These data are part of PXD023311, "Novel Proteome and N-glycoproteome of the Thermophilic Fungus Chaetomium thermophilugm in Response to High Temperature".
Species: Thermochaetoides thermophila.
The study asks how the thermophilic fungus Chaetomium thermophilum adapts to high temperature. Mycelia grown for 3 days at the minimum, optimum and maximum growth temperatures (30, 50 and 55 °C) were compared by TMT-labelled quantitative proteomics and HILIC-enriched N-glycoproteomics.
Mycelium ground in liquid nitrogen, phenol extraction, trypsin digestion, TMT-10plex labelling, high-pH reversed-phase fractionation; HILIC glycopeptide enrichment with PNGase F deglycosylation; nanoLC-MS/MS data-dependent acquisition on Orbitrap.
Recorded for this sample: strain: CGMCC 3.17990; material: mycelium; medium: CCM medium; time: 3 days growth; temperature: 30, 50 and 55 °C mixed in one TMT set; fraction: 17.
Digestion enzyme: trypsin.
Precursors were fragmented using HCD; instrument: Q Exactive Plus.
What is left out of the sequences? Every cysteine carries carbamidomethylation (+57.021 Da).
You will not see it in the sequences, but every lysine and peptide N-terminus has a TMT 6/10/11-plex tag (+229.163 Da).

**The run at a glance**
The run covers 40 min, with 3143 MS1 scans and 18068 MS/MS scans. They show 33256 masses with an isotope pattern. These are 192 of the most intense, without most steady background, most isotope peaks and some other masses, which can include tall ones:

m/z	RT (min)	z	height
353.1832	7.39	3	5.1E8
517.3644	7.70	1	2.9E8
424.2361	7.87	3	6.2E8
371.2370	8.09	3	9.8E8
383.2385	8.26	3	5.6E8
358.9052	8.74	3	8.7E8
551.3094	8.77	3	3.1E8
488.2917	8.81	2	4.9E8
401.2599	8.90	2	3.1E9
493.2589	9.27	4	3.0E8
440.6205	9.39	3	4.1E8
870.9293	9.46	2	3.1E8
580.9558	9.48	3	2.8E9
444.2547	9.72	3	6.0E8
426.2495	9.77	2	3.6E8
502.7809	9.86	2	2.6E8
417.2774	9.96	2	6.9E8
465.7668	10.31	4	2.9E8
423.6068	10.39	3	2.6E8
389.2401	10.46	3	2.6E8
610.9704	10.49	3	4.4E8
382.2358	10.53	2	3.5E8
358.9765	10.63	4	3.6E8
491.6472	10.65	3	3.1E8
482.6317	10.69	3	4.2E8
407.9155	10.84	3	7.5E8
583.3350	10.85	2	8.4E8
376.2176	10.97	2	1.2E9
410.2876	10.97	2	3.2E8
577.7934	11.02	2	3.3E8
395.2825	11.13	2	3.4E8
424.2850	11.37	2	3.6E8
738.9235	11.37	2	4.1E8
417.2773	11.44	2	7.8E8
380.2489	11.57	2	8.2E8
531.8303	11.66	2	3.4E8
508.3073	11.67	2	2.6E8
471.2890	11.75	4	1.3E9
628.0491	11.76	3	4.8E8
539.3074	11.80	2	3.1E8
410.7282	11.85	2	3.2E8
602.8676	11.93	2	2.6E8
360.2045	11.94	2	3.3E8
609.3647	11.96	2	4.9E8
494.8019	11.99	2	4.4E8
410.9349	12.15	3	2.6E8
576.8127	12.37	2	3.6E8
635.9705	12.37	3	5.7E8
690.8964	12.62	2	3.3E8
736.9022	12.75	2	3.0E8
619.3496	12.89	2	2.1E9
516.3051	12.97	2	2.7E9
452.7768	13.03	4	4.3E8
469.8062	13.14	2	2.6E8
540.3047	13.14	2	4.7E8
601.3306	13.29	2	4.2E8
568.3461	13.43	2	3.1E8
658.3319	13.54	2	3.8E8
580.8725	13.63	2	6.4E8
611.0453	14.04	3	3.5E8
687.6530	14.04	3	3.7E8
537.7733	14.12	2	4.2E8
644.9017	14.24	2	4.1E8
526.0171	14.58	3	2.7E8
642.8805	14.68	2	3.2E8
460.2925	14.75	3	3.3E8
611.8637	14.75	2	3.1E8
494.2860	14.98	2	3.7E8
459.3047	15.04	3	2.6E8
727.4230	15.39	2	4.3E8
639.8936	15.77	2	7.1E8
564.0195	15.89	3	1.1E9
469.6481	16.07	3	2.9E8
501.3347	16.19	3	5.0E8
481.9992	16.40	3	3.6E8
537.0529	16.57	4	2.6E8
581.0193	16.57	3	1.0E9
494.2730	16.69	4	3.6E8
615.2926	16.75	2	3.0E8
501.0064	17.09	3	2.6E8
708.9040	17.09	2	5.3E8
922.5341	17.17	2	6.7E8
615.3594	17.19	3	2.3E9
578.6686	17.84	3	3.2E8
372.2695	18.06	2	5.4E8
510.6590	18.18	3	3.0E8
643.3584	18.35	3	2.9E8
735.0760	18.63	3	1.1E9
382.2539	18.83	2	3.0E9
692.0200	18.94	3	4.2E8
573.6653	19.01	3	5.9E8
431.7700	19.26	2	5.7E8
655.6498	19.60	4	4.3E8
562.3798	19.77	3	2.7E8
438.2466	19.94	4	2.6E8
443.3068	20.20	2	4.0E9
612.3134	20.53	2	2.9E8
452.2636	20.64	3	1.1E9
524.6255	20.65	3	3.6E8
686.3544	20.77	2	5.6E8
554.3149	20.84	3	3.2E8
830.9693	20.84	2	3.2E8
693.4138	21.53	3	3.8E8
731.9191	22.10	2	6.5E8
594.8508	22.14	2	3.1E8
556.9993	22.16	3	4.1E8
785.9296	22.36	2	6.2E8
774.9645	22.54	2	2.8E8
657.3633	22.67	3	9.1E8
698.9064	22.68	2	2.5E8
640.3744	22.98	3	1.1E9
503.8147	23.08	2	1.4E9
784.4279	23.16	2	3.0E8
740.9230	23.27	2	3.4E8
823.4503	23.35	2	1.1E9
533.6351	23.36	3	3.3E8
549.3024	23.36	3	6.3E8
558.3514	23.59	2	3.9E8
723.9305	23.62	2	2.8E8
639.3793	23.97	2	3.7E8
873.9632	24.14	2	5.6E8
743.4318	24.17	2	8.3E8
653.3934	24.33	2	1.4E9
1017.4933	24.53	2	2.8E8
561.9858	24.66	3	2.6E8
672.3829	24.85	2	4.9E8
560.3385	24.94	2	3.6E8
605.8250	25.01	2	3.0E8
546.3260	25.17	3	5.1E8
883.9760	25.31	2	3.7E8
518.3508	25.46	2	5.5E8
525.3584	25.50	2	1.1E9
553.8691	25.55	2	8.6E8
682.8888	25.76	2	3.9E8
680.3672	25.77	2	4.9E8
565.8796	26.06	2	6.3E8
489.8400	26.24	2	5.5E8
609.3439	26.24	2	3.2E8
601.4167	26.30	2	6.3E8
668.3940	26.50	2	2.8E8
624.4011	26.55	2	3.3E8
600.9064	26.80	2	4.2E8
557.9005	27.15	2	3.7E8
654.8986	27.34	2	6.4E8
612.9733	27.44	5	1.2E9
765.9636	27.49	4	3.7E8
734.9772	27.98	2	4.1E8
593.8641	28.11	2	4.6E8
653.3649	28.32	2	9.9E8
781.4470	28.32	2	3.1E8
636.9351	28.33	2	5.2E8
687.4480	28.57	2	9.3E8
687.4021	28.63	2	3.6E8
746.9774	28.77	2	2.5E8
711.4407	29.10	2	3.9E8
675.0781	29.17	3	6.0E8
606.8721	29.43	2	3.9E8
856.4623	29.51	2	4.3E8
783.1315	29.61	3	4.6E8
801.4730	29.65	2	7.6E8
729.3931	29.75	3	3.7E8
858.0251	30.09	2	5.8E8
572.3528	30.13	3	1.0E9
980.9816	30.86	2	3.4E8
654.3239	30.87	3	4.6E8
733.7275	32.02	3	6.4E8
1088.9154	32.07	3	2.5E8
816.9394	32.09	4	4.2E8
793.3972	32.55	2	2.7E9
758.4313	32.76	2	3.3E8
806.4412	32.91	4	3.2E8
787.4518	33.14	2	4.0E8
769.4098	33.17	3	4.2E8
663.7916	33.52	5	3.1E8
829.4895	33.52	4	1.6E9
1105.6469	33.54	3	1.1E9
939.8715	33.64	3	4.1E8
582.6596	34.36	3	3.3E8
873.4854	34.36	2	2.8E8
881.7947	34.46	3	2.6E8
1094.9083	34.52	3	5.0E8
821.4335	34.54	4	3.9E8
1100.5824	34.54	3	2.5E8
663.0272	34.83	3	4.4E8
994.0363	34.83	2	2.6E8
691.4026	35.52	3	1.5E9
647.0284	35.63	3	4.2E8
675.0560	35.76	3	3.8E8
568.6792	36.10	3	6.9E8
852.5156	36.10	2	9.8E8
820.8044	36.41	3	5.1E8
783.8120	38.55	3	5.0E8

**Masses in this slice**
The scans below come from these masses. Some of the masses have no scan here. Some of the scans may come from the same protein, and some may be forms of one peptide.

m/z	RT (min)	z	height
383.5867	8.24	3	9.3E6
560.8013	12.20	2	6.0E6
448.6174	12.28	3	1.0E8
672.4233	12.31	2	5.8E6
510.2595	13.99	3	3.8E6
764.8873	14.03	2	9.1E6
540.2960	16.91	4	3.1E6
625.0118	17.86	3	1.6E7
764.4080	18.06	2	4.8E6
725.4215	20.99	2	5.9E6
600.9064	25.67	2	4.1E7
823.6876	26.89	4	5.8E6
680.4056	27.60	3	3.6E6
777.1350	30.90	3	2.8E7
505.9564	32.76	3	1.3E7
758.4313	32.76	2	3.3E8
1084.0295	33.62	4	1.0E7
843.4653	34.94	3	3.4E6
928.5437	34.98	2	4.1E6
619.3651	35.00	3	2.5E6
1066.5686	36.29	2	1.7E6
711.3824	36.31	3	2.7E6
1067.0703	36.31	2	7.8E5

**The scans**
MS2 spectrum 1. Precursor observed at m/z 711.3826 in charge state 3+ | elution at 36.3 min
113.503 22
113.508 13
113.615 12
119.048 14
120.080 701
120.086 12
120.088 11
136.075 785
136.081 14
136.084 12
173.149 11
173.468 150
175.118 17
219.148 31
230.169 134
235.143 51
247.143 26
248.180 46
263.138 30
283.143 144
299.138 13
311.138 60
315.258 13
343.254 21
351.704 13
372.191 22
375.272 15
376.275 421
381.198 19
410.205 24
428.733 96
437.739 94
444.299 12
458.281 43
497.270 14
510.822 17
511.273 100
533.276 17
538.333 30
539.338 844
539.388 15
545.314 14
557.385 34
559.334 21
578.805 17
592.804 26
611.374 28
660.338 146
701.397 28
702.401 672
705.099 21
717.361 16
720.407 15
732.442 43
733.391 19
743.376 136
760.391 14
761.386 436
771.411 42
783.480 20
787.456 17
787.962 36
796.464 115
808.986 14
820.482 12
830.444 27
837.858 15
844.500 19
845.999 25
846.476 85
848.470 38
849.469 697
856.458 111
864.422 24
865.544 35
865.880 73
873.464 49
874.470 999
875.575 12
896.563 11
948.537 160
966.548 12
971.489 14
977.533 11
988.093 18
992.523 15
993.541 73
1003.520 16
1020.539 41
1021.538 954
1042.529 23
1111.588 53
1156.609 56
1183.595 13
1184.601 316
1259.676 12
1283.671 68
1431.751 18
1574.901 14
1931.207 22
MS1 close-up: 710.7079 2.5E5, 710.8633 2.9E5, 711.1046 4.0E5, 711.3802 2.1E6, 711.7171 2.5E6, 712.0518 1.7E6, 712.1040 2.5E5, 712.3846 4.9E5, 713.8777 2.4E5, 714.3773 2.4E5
Top hit: IDSDTLFYVFYYK (99%)
Protein: General negative regulator of transcription subunit (CTHT_0046170, G0S9K1, Chaetomium thermophilum)
Ion assignments:
120.080	Imm-F
136.075	Imm-Y
219.148	int VF-28
230.169	tag ion
235.143	int YV-28
247.143	int VF
263.138	int YV
283.143	int FY-28
311.138	int FY
315.258	a1
343.254	b1
351.704	y3^2+
376.275	y1
410.205	int FYV
458.281	b2
539.338	y2
545.314	b3
660.338	b4
702.401	y3
733.391	a5
743.376	b5-18
761.386	b5
846.476	a6
849.469	y4
856.458	b6-18
874.470	b6
948.537	y5
993.541	a7
1003.520	b7-18
1021.538	b7
1156.609	a8
1184.601	b8
1283.671	b9

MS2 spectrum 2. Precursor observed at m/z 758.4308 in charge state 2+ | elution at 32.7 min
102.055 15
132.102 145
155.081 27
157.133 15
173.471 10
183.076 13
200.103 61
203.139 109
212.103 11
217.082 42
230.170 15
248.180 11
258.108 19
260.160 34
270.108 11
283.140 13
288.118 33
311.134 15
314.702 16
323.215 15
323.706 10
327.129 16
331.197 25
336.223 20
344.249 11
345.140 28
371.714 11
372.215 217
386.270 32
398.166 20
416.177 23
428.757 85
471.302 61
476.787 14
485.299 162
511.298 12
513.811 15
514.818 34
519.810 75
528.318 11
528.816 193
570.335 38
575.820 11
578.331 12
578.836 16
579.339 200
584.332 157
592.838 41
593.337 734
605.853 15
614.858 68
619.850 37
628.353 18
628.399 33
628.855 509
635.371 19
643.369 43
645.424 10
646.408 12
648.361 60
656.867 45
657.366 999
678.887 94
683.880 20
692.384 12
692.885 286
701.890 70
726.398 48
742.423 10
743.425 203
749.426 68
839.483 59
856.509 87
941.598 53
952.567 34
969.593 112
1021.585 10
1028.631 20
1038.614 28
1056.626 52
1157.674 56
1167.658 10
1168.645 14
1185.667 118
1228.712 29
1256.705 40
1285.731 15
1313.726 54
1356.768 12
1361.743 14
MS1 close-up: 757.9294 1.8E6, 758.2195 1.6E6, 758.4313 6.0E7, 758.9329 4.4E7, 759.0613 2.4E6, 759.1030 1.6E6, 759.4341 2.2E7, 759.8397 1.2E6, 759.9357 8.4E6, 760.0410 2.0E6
Top hit: RIEDLLSEAGAL (99%)
Protein: Glutaredoxin domain-containing protein (CTHT_0068860, G0SH63, Chaetomium thermophilum)
Ion assignments:
102.055	Imm-E
132.102	y1
200.103	int AGA
203.139	y2
217.082	int SE
230.170	tag ion
258.108	int EAG
260.160	y3
270.108	int SEA-18
288.118	int SEA
331.197	y4
345.140	int SEAG
386.270	b1
476.787	b6-17^2+
485.299	b6^2+
519.810	b7-18^2+
528.816	b7^2+
584.332	b8-18^2+
593.337	b8^2+
619.850	b9-18^2+
628.399	b3
628.855	b9^2+
648.361	b10-18^2+
657.366	b10^2+
683.880	b11-18^2+
692.885	b11^2+
726.398	b4-17
743.425	b4
749.426	precursor-18^2+
839.483	b5-17
856.509	b5
941.598	a6
952.567	b6-17
969.593	b6
1028.631	a7
1038.614	b7-18
1056.626	b7
1157.674	a8
1167.658	b8-18
1168.645	b8-17
1185.667	b8
1228.712	a9
1256.705	b9
1285.731	a10
1313.726	b10

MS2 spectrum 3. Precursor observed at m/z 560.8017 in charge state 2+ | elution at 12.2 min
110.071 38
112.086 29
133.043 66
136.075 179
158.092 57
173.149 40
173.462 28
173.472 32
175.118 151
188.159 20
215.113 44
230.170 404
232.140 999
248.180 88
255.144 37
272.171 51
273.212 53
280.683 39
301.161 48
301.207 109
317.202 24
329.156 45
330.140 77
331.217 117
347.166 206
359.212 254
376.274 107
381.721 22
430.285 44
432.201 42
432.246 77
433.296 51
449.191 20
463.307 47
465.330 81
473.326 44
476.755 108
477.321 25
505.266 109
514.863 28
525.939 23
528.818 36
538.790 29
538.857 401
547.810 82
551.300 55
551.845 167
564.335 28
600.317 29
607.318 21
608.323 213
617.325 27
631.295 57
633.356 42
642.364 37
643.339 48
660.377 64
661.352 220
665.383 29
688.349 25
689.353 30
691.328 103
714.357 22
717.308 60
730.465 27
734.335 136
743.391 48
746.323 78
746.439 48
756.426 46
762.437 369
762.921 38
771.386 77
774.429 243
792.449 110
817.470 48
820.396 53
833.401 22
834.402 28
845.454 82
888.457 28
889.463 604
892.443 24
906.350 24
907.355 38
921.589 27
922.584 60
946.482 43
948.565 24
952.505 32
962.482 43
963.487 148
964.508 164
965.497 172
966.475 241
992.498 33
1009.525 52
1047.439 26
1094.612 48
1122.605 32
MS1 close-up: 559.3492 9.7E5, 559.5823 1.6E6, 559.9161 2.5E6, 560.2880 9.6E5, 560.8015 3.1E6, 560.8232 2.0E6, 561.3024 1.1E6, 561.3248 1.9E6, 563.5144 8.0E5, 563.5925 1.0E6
Top hit: AMQTLN(+0.98)GR (99%)
Protein: Putative polyadenylated RNA protein (CTHT_0071140, G0SFK3, Chaetomium thermophilum)
Ion assignments:
112.086	Imm-R-17
158.092	y1-17
175.118	y1
215.113	y2-17
230.170	tag ion
232.140	y2
273.212	a1
301.207	b1
329.156	y3-18
330.140	y3-17
347.166	y3
432.246	b2
633.356	a4
643.339	b4-18
661.352	b4
689.353	y6
746.439	a5
756.426	b5-18
774.429	b5
820.396	y7
889.463	b6
946.482	b7

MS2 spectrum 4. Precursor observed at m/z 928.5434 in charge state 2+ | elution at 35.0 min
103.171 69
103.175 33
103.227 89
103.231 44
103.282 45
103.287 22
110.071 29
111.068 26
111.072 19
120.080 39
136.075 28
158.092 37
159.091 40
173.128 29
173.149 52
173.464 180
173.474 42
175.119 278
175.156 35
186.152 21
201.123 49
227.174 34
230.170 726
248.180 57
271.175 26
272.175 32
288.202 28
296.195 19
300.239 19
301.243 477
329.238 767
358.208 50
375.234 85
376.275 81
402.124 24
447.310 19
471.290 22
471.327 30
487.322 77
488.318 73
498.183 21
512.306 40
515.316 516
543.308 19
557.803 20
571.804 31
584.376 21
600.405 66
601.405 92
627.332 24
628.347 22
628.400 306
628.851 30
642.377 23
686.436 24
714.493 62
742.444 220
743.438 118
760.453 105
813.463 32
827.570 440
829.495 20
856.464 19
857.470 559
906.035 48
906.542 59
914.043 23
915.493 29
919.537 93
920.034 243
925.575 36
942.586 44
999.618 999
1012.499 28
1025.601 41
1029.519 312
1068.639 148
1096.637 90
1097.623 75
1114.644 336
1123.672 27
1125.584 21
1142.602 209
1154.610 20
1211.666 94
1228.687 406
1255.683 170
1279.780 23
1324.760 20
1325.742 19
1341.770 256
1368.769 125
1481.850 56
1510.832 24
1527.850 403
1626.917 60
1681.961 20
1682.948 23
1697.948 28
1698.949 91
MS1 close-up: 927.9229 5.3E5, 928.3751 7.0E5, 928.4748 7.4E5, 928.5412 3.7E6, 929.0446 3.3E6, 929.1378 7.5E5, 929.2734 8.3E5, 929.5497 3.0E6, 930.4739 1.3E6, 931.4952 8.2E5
Top hit: VWINN(+0.98)GDIILISLR (99%)
Protein: Eukaryotic translation initiation factor 1A (CTHT_0012590, G0S174, Chaetomium thermophilum)
Ion assignments:
158.092	y1-17
159.091	Imm-W
173.128	int IS-28
175.119	y1
201.123	int IS
227.174	int II
230.170	tag ion
271.175	y2-17
288.202	y2
301.243	a1
329.238	b1
358.208	y3-17
375.234	y3
402.124	int NN(+0.98)GD
471.290	y4-17
487.322	a2
488.318	y4
515.316	b2
584.376	y5-17
600.405	a3
601.405	y5
628.400	b3
742.444	b4
827.570	y7
857.470	b5
919.537	precursor-18^2+
920.034	precursor-17^2+
925.575	y8-17
999.618	y9
1012.499	b7-17
1029.519	b7
1096.637	y10-18
1097.623	y10-17
1114.644	y10
1125.584	b8-17
1142.602	b8
1211.666	y11-17
1228.687	y11
1255.683	b9
1341.770	y12
1368.769	b10
1481.850	b11
1510.832	y13-17
1527.850	y13
1681.961	b13

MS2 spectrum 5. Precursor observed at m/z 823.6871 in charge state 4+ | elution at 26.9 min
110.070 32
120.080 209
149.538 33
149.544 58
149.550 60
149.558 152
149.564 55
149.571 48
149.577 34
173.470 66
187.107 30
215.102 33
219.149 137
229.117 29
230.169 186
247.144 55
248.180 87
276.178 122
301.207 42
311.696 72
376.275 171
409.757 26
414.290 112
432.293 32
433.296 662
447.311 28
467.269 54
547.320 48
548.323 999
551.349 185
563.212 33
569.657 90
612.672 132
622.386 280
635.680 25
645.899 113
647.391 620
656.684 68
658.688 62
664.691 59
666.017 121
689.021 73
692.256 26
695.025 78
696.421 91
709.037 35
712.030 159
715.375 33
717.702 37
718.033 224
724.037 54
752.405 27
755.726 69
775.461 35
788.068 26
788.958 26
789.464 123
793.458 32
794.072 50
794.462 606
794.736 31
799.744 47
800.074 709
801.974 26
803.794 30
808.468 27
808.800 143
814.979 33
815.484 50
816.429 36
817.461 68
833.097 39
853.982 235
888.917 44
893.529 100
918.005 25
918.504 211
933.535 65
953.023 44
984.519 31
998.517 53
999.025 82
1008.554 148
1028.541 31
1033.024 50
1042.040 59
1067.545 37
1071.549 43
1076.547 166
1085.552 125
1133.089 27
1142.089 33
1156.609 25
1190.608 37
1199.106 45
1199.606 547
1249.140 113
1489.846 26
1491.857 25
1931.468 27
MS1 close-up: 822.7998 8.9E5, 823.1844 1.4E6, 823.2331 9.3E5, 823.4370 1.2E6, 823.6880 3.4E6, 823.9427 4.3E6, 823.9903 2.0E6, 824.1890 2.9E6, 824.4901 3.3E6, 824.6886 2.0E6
Top hit: AIHAPVDKTWEECSSIDVFVN(+0.98)GK selected as M+1 (90%)
Protein: Carboxypeptidase (CTHT_0061740, G0SFE3, Chaetomium thermophilum)
Ion assignments:
110.070	Imm-H
120.080	Imm-F
187.107	int VD-28
215.102	int VD
219.149	int VF-28
229.117	int ID
230.169	tag ion
247.144	int VF
276.178	b3^2+
301.207	b1
311.696	b4^2+
376.275	y1
409.757	b6^2+
414.290	b2
433.296	y2
467.269	b7^2+
548.323	y3
551.349	b3
569.657	b11^3+
612.672	b12^3+
622.386	b4
645.899	b8^2+
647.391	y4
666.017	b13^3+
695.025	b14^3+
696.421	b9^2+
724.037	b15^3+
789.464	b10^2+
794.462	y5
800.074	b17^3+
833.097	b18^3+
853.982	b11^2+
893.529	y6
918.504	b12^2+
933.535	b7
998.517	b13^2+
999.025	b13^2+ iso1
1008.554	y7
1033.024	b14-18^2+
1042.040	b14^2+
1076.547	b15-18^2+
1085.552	b15^2+
1133.089	b16-18^2+
1142.089	b16^2+
1190.608	b17-18^2+
1199.606	b17^2+
1249.140	b18^2+

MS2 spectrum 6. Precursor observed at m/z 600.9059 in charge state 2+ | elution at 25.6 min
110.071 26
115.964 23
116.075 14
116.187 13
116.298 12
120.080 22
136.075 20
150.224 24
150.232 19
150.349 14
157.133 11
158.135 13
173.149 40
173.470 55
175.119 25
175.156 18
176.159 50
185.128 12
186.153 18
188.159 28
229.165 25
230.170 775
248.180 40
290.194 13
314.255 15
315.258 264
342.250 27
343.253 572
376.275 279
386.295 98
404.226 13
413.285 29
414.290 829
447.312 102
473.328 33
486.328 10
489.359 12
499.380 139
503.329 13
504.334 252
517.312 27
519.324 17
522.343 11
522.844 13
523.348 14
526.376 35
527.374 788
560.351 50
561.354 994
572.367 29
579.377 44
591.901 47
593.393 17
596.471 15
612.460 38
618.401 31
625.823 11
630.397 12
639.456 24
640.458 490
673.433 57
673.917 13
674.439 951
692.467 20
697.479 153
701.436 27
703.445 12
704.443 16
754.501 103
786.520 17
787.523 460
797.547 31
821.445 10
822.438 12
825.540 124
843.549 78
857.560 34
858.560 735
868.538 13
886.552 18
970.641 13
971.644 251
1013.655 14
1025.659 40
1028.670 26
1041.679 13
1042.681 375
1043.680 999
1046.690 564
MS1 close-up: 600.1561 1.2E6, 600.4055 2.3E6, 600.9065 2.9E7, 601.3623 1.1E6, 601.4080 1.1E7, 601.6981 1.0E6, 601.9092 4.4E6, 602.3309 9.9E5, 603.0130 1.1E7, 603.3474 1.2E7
Top hit: LAILNAK (60%); LIALNAK (15%)
The order of two neighbouring residues is in doubt.
Ion assignments for the leading candidate:
157.133	int AI-28
185.128	int AI
230.170	tag ion
315.258	a1
343.253	b1
376.275	y1
386.295	a2
414.290	b2
447.312	y2
499.380	a3
527.374	b3
561.354	y3
591.901	precursor-18^2+
612.460	a4
640.458	b4
674.439	y4
754.501	b5
787.523	y5
797.547	a6
825.540	b6
858.560	y6

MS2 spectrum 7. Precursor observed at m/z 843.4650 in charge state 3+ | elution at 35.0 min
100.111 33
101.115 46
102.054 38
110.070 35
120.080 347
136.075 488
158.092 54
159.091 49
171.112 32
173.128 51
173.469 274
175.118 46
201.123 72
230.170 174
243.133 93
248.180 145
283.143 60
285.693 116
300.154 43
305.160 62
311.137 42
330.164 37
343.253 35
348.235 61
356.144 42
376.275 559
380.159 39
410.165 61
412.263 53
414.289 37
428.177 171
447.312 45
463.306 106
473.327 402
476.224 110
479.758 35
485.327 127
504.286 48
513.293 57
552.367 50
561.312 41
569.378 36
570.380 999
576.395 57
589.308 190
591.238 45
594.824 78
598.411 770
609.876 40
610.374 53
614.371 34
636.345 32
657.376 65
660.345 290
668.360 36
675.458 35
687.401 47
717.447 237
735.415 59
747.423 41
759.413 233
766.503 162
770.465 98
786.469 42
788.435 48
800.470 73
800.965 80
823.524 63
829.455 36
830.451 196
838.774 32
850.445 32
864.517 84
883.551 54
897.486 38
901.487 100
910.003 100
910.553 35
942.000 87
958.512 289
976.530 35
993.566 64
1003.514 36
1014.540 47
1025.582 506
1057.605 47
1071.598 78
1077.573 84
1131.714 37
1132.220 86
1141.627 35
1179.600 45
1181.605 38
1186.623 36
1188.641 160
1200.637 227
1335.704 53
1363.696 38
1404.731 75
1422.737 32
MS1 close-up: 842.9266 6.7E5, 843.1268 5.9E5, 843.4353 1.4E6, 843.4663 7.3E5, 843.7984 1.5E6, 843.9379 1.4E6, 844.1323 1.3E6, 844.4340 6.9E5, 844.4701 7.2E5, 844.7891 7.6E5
Top hit: IAALPAGSDYFSLEFFPPK (99%)
Protein: Methylenetetrahydrofolate reductase-like protein (CTHT_0065570, G0SG99, Chaetomium thermophilum)
Ion assignments:
102.054	Imm-E
120.080	Imm-F
136.075	Imm-Y
173.128	int SL-28
201.123	int SL
230.170	tag ion
243.133	int LE
283.143	int YF-28
285.693	y3^2+
311.137	int YF
330.164	int SLE
343.253	b1
376.275	y1
414.289	b2
428.177	int PAGSD
473.327	y2
485.327	b3
552.367	y3-18
570.380	y3
591.238	int PAGSDY
598.411	b4
717.447	y4
766.503	b6
823.524	b7
864.517	y5
910.553	b8
976.530	y6-17
993.566	y6
1025.582	b9
1188.641	b10
1335.704	b11
1404.731	b12-18
1422.737	b12
Likely co-fragmented peptide: ACLIVIDGWGIPSETSPPEGDAIAAANTPVMDEFSK, charge 5, m/z 844.23; its peaks: y2 463.306, y3 610.374, b4 687.401, b5 786.469, b8 1071.598, y8 1181.605

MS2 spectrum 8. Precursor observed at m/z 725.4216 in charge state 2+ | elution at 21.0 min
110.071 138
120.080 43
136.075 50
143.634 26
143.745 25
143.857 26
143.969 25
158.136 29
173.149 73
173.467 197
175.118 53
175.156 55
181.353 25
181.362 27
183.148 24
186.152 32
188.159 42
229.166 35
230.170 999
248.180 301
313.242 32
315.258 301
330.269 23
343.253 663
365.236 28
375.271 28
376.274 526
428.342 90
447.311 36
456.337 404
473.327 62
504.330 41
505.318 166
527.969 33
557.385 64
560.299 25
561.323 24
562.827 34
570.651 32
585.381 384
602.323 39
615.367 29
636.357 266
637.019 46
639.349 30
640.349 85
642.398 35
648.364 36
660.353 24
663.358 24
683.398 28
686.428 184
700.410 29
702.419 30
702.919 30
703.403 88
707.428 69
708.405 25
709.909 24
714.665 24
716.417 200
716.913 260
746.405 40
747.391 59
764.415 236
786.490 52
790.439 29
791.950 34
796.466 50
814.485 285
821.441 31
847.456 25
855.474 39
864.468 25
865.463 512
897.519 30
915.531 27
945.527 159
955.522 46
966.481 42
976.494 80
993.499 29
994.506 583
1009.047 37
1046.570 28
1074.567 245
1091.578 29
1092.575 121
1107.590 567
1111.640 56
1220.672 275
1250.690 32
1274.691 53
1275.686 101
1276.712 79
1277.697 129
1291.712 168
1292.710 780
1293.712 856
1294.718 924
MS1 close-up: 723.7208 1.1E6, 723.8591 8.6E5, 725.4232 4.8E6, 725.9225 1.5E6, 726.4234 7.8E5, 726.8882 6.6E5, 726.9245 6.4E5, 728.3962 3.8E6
Top hit: LIETQMEK (99%)
Protein: General negative regulator of transcription subunit (CTHT_0046170, G0S9K1, Chaetomium thermophilum)
Ion assignments:
230.170	tag ion
315.258	a1
343.253	b1
376.274	y1
428.342	a2
456.337	b2
505.318	y2
557.385	a3
585.381	b3
636.357	y3
686.428	b4
716.417	precursor-18^2+
716.913	precursor-17^2+
746.405	y4-18
747.391	y4-17
764.415	y4
786.490	a5
814.485	b5
847.456	y5-18
865.463	y5
945.527	b6
976.494	y6-18
994.506	y6
1046.570	a7
1074.567	b7
1107.590	y7

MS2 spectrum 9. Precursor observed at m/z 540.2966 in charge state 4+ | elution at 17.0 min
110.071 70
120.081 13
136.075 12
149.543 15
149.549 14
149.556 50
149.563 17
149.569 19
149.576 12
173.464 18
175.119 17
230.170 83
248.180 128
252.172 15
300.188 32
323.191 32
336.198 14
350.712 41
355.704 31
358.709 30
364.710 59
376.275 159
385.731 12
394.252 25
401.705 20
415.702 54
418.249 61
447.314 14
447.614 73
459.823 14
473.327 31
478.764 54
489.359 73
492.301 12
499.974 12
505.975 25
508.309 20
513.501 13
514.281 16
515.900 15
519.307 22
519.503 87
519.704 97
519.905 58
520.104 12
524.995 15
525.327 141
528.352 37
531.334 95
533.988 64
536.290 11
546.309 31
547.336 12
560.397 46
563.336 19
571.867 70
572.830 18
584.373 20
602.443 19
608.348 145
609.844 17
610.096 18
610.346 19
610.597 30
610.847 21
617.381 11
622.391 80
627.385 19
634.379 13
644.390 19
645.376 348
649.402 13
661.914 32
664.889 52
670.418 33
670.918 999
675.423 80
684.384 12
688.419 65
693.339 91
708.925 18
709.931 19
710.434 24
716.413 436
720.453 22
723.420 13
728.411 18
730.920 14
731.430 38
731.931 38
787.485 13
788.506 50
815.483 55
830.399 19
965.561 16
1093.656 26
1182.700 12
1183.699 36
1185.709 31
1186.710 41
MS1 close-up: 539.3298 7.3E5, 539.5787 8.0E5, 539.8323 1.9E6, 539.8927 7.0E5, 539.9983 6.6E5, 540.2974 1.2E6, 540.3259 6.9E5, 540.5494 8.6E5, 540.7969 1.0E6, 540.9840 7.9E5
Top hit: NYADHIAELN(+0.98)SARPK (85%)
Protein: Fumarylacetoacetase-like C-terminal domain-containing protein (CTHT_0056680, G0SCC0, Chaetomium thermophilum)
Ion assignments:
110.071	Imm-H
136.075	Imm-Y
230.170	tag ion
376.275	y1
394.252	y5^2+
415.702	b5^2+
473.327	y2
508.309	y7^2+
572.830	y8^2+
608.348	y9^2+
664.889	y10^2+
693.339	b4
830.399	b5

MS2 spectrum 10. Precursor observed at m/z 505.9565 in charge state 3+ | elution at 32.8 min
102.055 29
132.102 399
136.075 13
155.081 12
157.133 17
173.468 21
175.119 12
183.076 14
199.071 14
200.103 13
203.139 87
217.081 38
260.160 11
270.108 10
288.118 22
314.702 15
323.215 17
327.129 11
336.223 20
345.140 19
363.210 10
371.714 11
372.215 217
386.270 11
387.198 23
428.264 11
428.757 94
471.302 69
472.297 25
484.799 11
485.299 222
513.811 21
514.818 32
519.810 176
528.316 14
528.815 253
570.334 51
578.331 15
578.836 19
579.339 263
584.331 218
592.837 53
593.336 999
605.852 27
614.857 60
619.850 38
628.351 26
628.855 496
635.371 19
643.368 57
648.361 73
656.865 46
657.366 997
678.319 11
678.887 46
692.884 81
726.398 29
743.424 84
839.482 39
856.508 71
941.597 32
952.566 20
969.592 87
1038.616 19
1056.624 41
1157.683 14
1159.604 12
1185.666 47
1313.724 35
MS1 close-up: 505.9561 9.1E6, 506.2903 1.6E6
Same neutral mass as scan 2, in a different charge state and at about the same time. Shared peaks include scan 2's b8^2+, b9^2+, b10, b10^2+, b11^2+, y1, y2 and y3.
Top hit: RIEDLLSEAGAL (99%)
Protein: Glutaredoxin domain-containing protein (CTHT_0068860, G0SH63, Chaetomium thermophilum)
Ion assignments:
102.055	Imm-E
132.102	y1
199.071	int SE-18
200.103	int AGA
203.139	y2
217.081	int SE
260.160	y3
270.108	int SEA-18
288.118	int SEA
314.702	b3^2+
345.140	int SEAG
363.210	b4-18^2+
372.215	b4^2+
386.270	b1
428.757	b5^2+
485.299	b6^2+
519.810	b7-18^2+
528.815	b7^2+
584.331	b8-18^2+
593.336	b8^2+
619.850	b9-18^2+
628.855	b9^2+
648.361	b10-18^2+
657.366	b10^2+
692.884	b11^2+
726.398	b4-17
743.424	b4
839.482	b5-17
856.508	b5
941.597	a6
952.566	b6-17
969.592	b6
1038.616	b7-18
1056.624	b7
1185.666	b8
1313.724	b10

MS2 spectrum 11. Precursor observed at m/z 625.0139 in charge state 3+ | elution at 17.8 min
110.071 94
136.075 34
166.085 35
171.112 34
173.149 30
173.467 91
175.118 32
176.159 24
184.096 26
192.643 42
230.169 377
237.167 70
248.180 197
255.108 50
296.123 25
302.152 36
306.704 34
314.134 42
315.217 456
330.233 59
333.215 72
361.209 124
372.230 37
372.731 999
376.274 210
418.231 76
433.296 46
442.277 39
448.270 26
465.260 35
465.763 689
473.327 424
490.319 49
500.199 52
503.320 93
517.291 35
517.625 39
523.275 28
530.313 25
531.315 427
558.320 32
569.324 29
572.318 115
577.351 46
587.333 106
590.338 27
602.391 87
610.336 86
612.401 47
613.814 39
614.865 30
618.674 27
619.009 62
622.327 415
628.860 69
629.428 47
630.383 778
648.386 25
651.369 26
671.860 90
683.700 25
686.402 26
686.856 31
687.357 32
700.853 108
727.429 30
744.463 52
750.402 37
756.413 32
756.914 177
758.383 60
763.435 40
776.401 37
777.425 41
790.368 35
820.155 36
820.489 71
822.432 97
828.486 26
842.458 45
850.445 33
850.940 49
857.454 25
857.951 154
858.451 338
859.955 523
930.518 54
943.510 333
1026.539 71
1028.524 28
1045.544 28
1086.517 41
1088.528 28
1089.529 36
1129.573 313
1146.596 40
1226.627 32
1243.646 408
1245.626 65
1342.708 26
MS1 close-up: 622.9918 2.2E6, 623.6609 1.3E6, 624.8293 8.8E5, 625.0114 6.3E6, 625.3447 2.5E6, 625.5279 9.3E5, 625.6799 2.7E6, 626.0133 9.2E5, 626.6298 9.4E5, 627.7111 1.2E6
Top hit: MGLVPTDADDRPK (99%)
Protein: Peptidyl-prolyl cis-trans isomerase (CTHT_0014950, G0S1V3, Chaetomium thermophilum)
Ion assignments:
171.112	int GL
230.169	tag ion
237.167	y2^2+
296.123	int PTD-18
306.704	y3-17^2+
314.134	int PTD
315.217	y3^2+
333.215	a1
361.209	b1
372.731	y4^2+
376.274	y1
418.231	b2
465.763	y6^2+
473.327	y2
500.199	int PTDAD
503.320	a3
523.275	y7^2+
531.315	b3
602.391	a4
612.401	y3-17
613.814	y9-17^2+
619.009	precursor-18^3+
622.327	y9^2+
629.428	y3
630.383	b4
671.860	y10^2+
700.853	b11^2+
727.429	b5
756.914	y12^2+
828.486	b6
842.458	y5-17
930.518	y6
943.510	b7
1028.524	y7-17
1045.544	y7
1129.573	b9
1146.596	y8
1226.627	y9-17
1243.646	y9
1342.708	y10

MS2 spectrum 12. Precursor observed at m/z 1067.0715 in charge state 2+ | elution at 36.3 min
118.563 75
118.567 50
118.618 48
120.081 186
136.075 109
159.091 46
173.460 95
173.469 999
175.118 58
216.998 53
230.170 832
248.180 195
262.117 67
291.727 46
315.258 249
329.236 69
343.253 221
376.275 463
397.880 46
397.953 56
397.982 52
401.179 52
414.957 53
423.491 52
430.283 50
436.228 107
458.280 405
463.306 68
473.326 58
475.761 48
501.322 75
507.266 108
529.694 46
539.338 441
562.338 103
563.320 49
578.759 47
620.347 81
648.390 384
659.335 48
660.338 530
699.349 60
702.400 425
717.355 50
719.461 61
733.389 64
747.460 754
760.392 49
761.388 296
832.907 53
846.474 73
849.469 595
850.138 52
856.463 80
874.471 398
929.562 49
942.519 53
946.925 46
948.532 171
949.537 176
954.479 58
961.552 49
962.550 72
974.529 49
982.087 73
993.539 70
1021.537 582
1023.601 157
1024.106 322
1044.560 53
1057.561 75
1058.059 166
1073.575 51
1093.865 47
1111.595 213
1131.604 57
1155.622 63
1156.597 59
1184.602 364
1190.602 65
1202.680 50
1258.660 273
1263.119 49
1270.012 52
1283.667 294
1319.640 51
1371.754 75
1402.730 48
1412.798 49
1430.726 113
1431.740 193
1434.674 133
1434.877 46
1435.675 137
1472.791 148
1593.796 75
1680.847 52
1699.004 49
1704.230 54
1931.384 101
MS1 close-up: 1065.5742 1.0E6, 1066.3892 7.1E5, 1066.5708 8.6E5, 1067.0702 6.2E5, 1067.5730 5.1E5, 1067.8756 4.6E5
Top hit: IDSDTLFYVFYYK selected as M+1 (99%)
Protein: General negative regulator of transcription subunit (CTHT_0046170, G0S9K1, Chaetomium thermophilum)
Ion assignments:
120.081	Imm-F
136.075	Imm-Y
230.170	tag ion
315.258	a1
343.253	b1
376.275	y1
430.283	a2
458.280	b2
539.338	y2
660.338	b4
702.400	y3
733.389	a5
761.388	b5
846.474	a6
849.469	y4
856.463	b6-18
874.471	b6
948.532	y5
949.537	y5 iso1
993.539	a7
1021.537	b7
1057.561	precursor-18^2+
1058.059	precursor-17^2+
1111.595	y6
1156.597	a8
1184.602	b8
1258.660	y7
1283.667	b9
1371.754	y8
1430.726	b10
1431.740	b10 iso1
1472.791	y9
1593.796	b11

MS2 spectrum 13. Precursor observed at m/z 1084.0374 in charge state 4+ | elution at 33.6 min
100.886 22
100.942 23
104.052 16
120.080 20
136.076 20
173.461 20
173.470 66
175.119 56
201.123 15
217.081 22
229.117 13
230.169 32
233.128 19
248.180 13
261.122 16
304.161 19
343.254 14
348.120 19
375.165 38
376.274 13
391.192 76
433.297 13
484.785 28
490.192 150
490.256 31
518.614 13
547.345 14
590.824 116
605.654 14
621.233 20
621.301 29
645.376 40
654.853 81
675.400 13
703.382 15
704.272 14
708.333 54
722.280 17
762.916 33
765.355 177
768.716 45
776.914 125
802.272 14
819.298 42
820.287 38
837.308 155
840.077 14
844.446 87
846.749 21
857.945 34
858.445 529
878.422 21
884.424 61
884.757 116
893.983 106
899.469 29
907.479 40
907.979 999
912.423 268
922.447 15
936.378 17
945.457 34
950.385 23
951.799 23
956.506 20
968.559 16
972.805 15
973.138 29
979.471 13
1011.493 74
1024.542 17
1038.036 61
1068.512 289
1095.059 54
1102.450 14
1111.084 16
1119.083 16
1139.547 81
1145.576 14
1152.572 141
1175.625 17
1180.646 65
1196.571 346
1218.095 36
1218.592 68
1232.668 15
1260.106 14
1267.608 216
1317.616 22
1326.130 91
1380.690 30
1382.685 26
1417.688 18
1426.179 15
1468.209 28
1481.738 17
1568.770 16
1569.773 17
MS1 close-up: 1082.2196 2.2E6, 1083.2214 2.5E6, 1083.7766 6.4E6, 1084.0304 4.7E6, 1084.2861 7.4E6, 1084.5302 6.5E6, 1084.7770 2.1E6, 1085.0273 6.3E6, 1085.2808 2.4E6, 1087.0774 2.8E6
Top hit: LGFQHRPDQPFYVPYNDMTDLSTLAGAGVFGSMVSER selected as M+1 (90%)
Protein: Carboxypeptidase (CTHT_0061740, G0SFE3, Chaetomium thermophilum)
Ion assignments:
104.052	Imm-M
120.080	Imm-F
136.076	Imm-Y
175.119	y1
201.123	int LS
217.081	int TD
229.117	int DL
230.169	tag ion
233.128	int PY-28
261.122	int PY
304.161	y2
343.254	b1
348.120	int DMT
375.165	int PYN
391.192	y3
484.785	b6^2+
490.192	int PYND
490.256	y4
547.345	b3
590.824	b8^2+
605.654	b13^3+
621.233	int PYNDM
621.301	y5
654.853	b9^2+
675.400	b4
703.382	b10^2+
708.333	y6
722.280	int PYNDMT
765.355	y7
768.716	b17^3+
776.914	b11^2+
858.445	b12^2+
884.424	b20^3+
884.757	b20^3+ iso1
899.469	b13-17^2+
907.979	b13^2+
912.423	y8
956.506	b14^2+
968.559	b6
1011.493	y9
1038.036	b15^2+
1068.512	y10
1095.059	b16^2+
1139.547	y11
1152.572	b17^2+
1180.646	b8
1196.571	y12
1218.095	b18^2+
1218.592	b18^2+ iso1
1260.106	b19-17^2+
1267.608	y13
1317.616	b20-17^2+
1326.130	b20^2+
1380.690	y14
1426.179	b22^2+
1468.209	b23-17^2+
1481.738	y15
1568.770	y16
1569.773	y16 iso1

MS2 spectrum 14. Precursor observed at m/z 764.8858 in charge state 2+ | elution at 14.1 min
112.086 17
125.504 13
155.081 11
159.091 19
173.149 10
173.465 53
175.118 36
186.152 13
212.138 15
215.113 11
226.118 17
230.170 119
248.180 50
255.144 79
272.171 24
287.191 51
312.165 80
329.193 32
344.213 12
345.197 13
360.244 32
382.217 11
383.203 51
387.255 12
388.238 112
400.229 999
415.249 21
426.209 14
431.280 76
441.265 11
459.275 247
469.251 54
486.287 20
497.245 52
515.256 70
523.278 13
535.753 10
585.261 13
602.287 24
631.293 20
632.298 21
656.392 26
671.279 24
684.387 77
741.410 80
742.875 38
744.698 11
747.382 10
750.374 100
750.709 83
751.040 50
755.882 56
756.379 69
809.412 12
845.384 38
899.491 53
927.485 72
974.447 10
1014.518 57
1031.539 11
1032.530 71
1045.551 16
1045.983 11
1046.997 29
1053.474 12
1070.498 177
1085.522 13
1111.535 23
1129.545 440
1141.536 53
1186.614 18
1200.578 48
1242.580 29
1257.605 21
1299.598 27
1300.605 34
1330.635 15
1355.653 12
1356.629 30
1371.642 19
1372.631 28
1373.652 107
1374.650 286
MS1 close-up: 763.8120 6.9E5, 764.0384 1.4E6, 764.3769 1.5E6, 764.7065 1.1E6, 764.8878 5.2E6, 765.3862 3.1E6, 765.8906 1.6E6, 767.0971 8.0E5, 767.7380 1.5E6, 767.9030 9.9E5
Top hit: GTAPQGWSN(+0.98)AGPR (99%)
Protein: Carboxypeptidase (CTHT_0061740, G0SFE3, Chaetomium thermophilum)
Ion assignments:
112.086	Imm-R-17
155.081	int GP
159.091	Imm-W
175.118	y1
226.118	int PQ
230.170	tag ion
255.144	y2-17
272.171	y2
287.191	b1
312.165	y3-17
329.193	y3
360.244	a2
382.217	y4-18
383.203	y4-17
388.238	b2
400.229	y4
431.280	a3
441.265	b3-18
459.275	b3
515.256	y5
535.753	y10^2+
585.261	y6-17
602.287	y6
656.392	a5
671.279	int PQGWSN(+0.98)
684.387	b5
741.410	b6
755.882	precursor-18^2+
756.379	precursor-17^2+
845.384	y8
899.491	a7
927.485	b7
1014.518	b8
1053.474	y10-17
1070.498	y10
1111.535	b9-18
1129.545	b9
1141.536	y11
1200.578	b10
1242.580	y12
1257.605	b11

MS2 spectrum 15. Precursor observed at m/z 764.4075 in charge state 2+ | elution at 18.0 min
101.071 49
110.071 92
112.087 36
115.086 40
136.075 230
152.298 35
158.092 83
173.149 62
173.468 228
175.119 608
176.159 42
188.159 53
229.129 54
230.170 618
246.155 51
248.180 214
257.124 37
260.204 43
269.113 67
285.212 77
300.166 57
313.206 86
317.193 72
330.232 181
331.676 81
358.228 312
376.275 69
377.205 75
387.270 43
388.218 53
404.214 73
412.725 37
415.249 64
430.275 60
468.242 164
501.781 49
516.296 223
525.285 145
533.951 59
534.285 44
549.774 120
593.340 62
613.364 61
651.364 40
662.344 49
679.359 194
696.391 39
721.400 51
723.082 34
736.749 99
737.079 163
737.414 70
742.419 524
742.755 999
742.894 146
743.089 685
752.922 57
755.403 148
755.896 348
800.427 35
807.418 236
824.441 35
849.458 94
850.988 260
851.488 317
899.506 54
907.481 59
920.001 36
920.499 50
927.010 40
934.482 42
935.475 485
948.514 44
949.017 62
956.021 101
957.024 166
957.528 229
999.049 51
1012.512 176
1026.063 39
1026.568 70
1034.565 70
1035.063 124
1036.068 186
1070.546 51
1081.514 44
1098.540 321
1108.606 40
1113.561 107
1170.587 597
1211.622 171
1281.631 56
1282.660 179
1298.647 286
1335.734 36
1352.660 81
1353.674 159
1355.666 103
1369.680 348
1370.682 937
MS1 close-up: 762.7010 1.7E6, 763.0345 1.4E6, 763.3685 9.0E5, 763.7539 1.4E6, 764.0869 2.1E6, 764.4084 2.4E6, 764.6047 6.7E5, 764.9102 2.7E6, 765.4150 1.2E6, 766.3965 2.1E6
Top hit: QGTYQQYLAAR (99%)
Protein: General negative regulator of transcription subunit (CTHT_0046170, G0S9K1, Chaetomium thermophilum)
Ion assignments:
101.071	Imm-Q
112.087	Imm-R-17
136.075	Imm-Y
158.092	y1-17
175.119	y1
229.129	y2-17
230.170	tag ion
246.155	y2
300.166	y3-17
317.193	y3
330.232	a1
358.228	b1
415.249	b2
430.275	y4
516.296	b3
593.340	y5
651.364	a4
679.359	b4
721.400	y6
755.403	precursor-18^2+
755.896	precursor-17^2+
807.418	b5
849.458	y7
907.481	a6
935.475	b6
1012.512	y8
1070.546	a7
1081.514	b7-17
1098.540	b7
1113.561	y9
1170.587	y10
1211.622	b8
1282.660	b9

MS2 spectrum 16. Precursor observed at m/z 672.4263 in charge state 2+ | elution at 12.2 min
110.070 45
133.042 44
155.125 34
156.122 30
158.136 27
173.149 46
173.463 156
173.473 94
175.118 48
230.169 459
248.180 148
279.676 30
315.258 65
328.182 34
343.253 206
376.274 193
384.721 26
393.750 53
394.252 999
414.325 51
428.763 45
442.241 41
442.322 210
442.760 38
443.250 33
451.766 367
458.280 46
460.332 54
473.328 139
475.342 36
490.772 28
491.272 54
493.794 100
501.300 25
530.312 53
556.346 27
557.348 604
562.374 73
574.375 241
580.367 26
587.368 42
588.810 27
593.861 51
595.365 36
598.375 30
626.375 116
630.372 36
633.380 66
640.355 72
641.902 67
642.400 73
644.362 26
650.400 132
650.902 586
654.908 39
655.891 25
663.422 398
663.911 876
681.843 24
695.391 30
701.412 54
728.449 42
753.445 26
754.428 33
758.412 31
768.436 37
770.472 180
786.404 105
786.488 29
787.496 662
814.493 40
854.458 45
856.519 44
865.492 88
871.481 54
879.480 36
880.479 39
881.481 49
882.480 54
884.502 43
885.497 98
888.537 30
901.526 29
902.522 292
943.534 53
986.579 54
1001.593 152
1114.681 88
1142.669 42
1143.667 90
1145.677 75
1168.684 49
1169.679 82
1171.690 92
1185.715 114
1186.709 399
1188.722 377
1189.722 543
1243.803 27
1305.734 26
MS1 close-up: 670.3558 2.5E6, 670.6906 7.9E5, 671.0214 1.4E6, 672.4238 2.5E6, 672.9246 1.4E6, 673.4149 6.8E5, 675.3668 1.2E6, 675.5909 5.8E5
Top hit: LVN(+0.98)GRPTK (90%)
Protein: Translocon-associated protein subunit alpha (CTHT_0065860, G0SGC8, Chaetomium thermophilum)
Ion assignments:
230.169	tag ion
315.258	a1
343.253	b1
376.274	y1
394.252	y5^2+
414.325	a2
442.322	b2
442.760	y6-18^2+
443.250	y6-17^2+
451.766	y6^2+
501.300	y7^2+
557.348	b3
574.375	y3
663.422	precursor-18^2+
663.911	precursor-17^2+
753.445	b5-17
770.472	b5
787.496	y5
885.497	y6-17
902.522	y6
1001.593	y7

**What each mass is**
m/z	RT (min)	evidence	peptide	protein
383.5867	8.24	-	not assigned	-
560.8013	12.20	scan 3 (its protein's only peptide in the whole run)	AMQTLN(+0.98)GR	Putative polyadenylated RNA protein (G0SFK3) (rests on one peptide)
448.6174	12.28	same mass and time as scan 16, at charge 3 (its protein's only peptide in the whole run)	LVN(+0.98)GRPTK	Translocon-associated protein subunit alpha (G0SGC8) (rests on one peptide)
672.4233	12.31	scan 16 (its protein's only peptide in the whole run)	LVN(+0.98)GRPTK	Translocon-associated protein subunit alpha (G0SGC8) (rests on one peptide)
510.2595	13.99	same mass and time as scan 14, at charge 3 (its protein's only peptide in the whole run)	GTAPQGWSN(+0.98)AGPR	Carboxypeptidase (G0SFE3) (rests on one peptide)
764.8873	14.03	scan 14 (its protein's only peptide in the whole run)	GTAPQGWSN(+0.98)AGPR	Carboxypeptidase (G0SFE3) (rests on one peptide)
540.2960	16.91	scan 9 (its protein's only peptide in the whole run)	NYADHIAELN(+0.98)SARPK	Fumarylacetoacetase-like C-terminal domain-containing protein (G0SCC0) (rests on one peptide)
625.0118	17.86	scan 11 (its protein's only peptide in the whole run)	MGLVPTDADDRPK	Peptidyl-prolyl cis-trans isomerase (G0S1V3) (rests on one peptide)
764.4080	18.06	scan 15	QGTYQQYLAAR	General negative regulator of transcription subunit (G0S9K1)
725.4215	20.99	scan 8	LIETQMEK	General negative regulator of transcription subunit (G0S9K1)
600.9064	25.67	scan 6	LAILNAK (uncertain)	-
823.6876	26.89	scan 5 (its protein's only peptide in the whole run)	AIHAPVDKTWEECSSIDVFVN(+0.98)GK selected as M+1	Carboxypeptidase (G0SFE3) (rests on one peptide)
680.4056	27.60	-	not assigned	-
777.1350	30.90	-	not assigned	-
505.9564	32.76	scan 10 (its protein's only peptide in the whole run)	RIEDLLSEAGAL	Glutaredoxin domain-containing protein (G0SH63) (rests on one peptide)
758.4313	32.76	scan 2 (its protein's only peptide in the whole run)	RIEDLLSEAGAL	Glutaredoxin domain-containing protein (G0SH63) (rests on one peptide)
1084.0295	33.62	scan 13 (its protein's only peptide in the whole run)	LGFQHRPDQPFYVPYNDMTDLSTLAGAGVFGSMVSER selected as M+1	Carboxypeptidase (G0SFE3) (rests on one peptide)
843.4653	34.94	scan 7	IAALPAGSDYFSLEFFPPK	Methylenetetrahydrofolate reductase-like protein (G0SG99)
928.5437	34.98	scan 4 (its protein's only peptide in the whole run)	VWINN(+0.98)GDIILISLR	Eukaryotic translation initiation factor 1A (G0S174) (rests on one peptide)
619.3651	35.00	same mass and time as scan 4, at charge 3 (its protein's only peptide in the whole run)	VWINN(+0.98)GDIILISLR	Eukaryotic translation initiation factor 1A (G0S174) (rests on one peptide)
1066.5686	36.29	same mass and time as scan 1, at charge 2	IDSDTLFYVFYYK	General negative regulator of transcription subunit (G0S9K1)
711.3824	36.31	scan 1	IDSDTLFYVFYYK	General negative regulator of transcription subunit (G0S9K1)
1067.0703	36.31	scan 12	IDSDTLFYVFYYK selected as M+1	General negative regulator of transcription subunit (G0S9K1)

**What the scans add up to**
- Scans 1, 8, 12 and 15: 3 peptides of General negative regulator of transcription subunit (CTHT_0046170, G0S9K1, Chaetomium thermophilum). These scans cover residues 82-89 and 539-562 of its 694 residues.
- Scans 5, 13 and 14: 3 peptides of Carboxypeptidase (CTHT_0061740, G0SFE3, Chaetomium thermophilum). These scans cover residues 382-404, 455-491 and 549-561 of its 578 residues.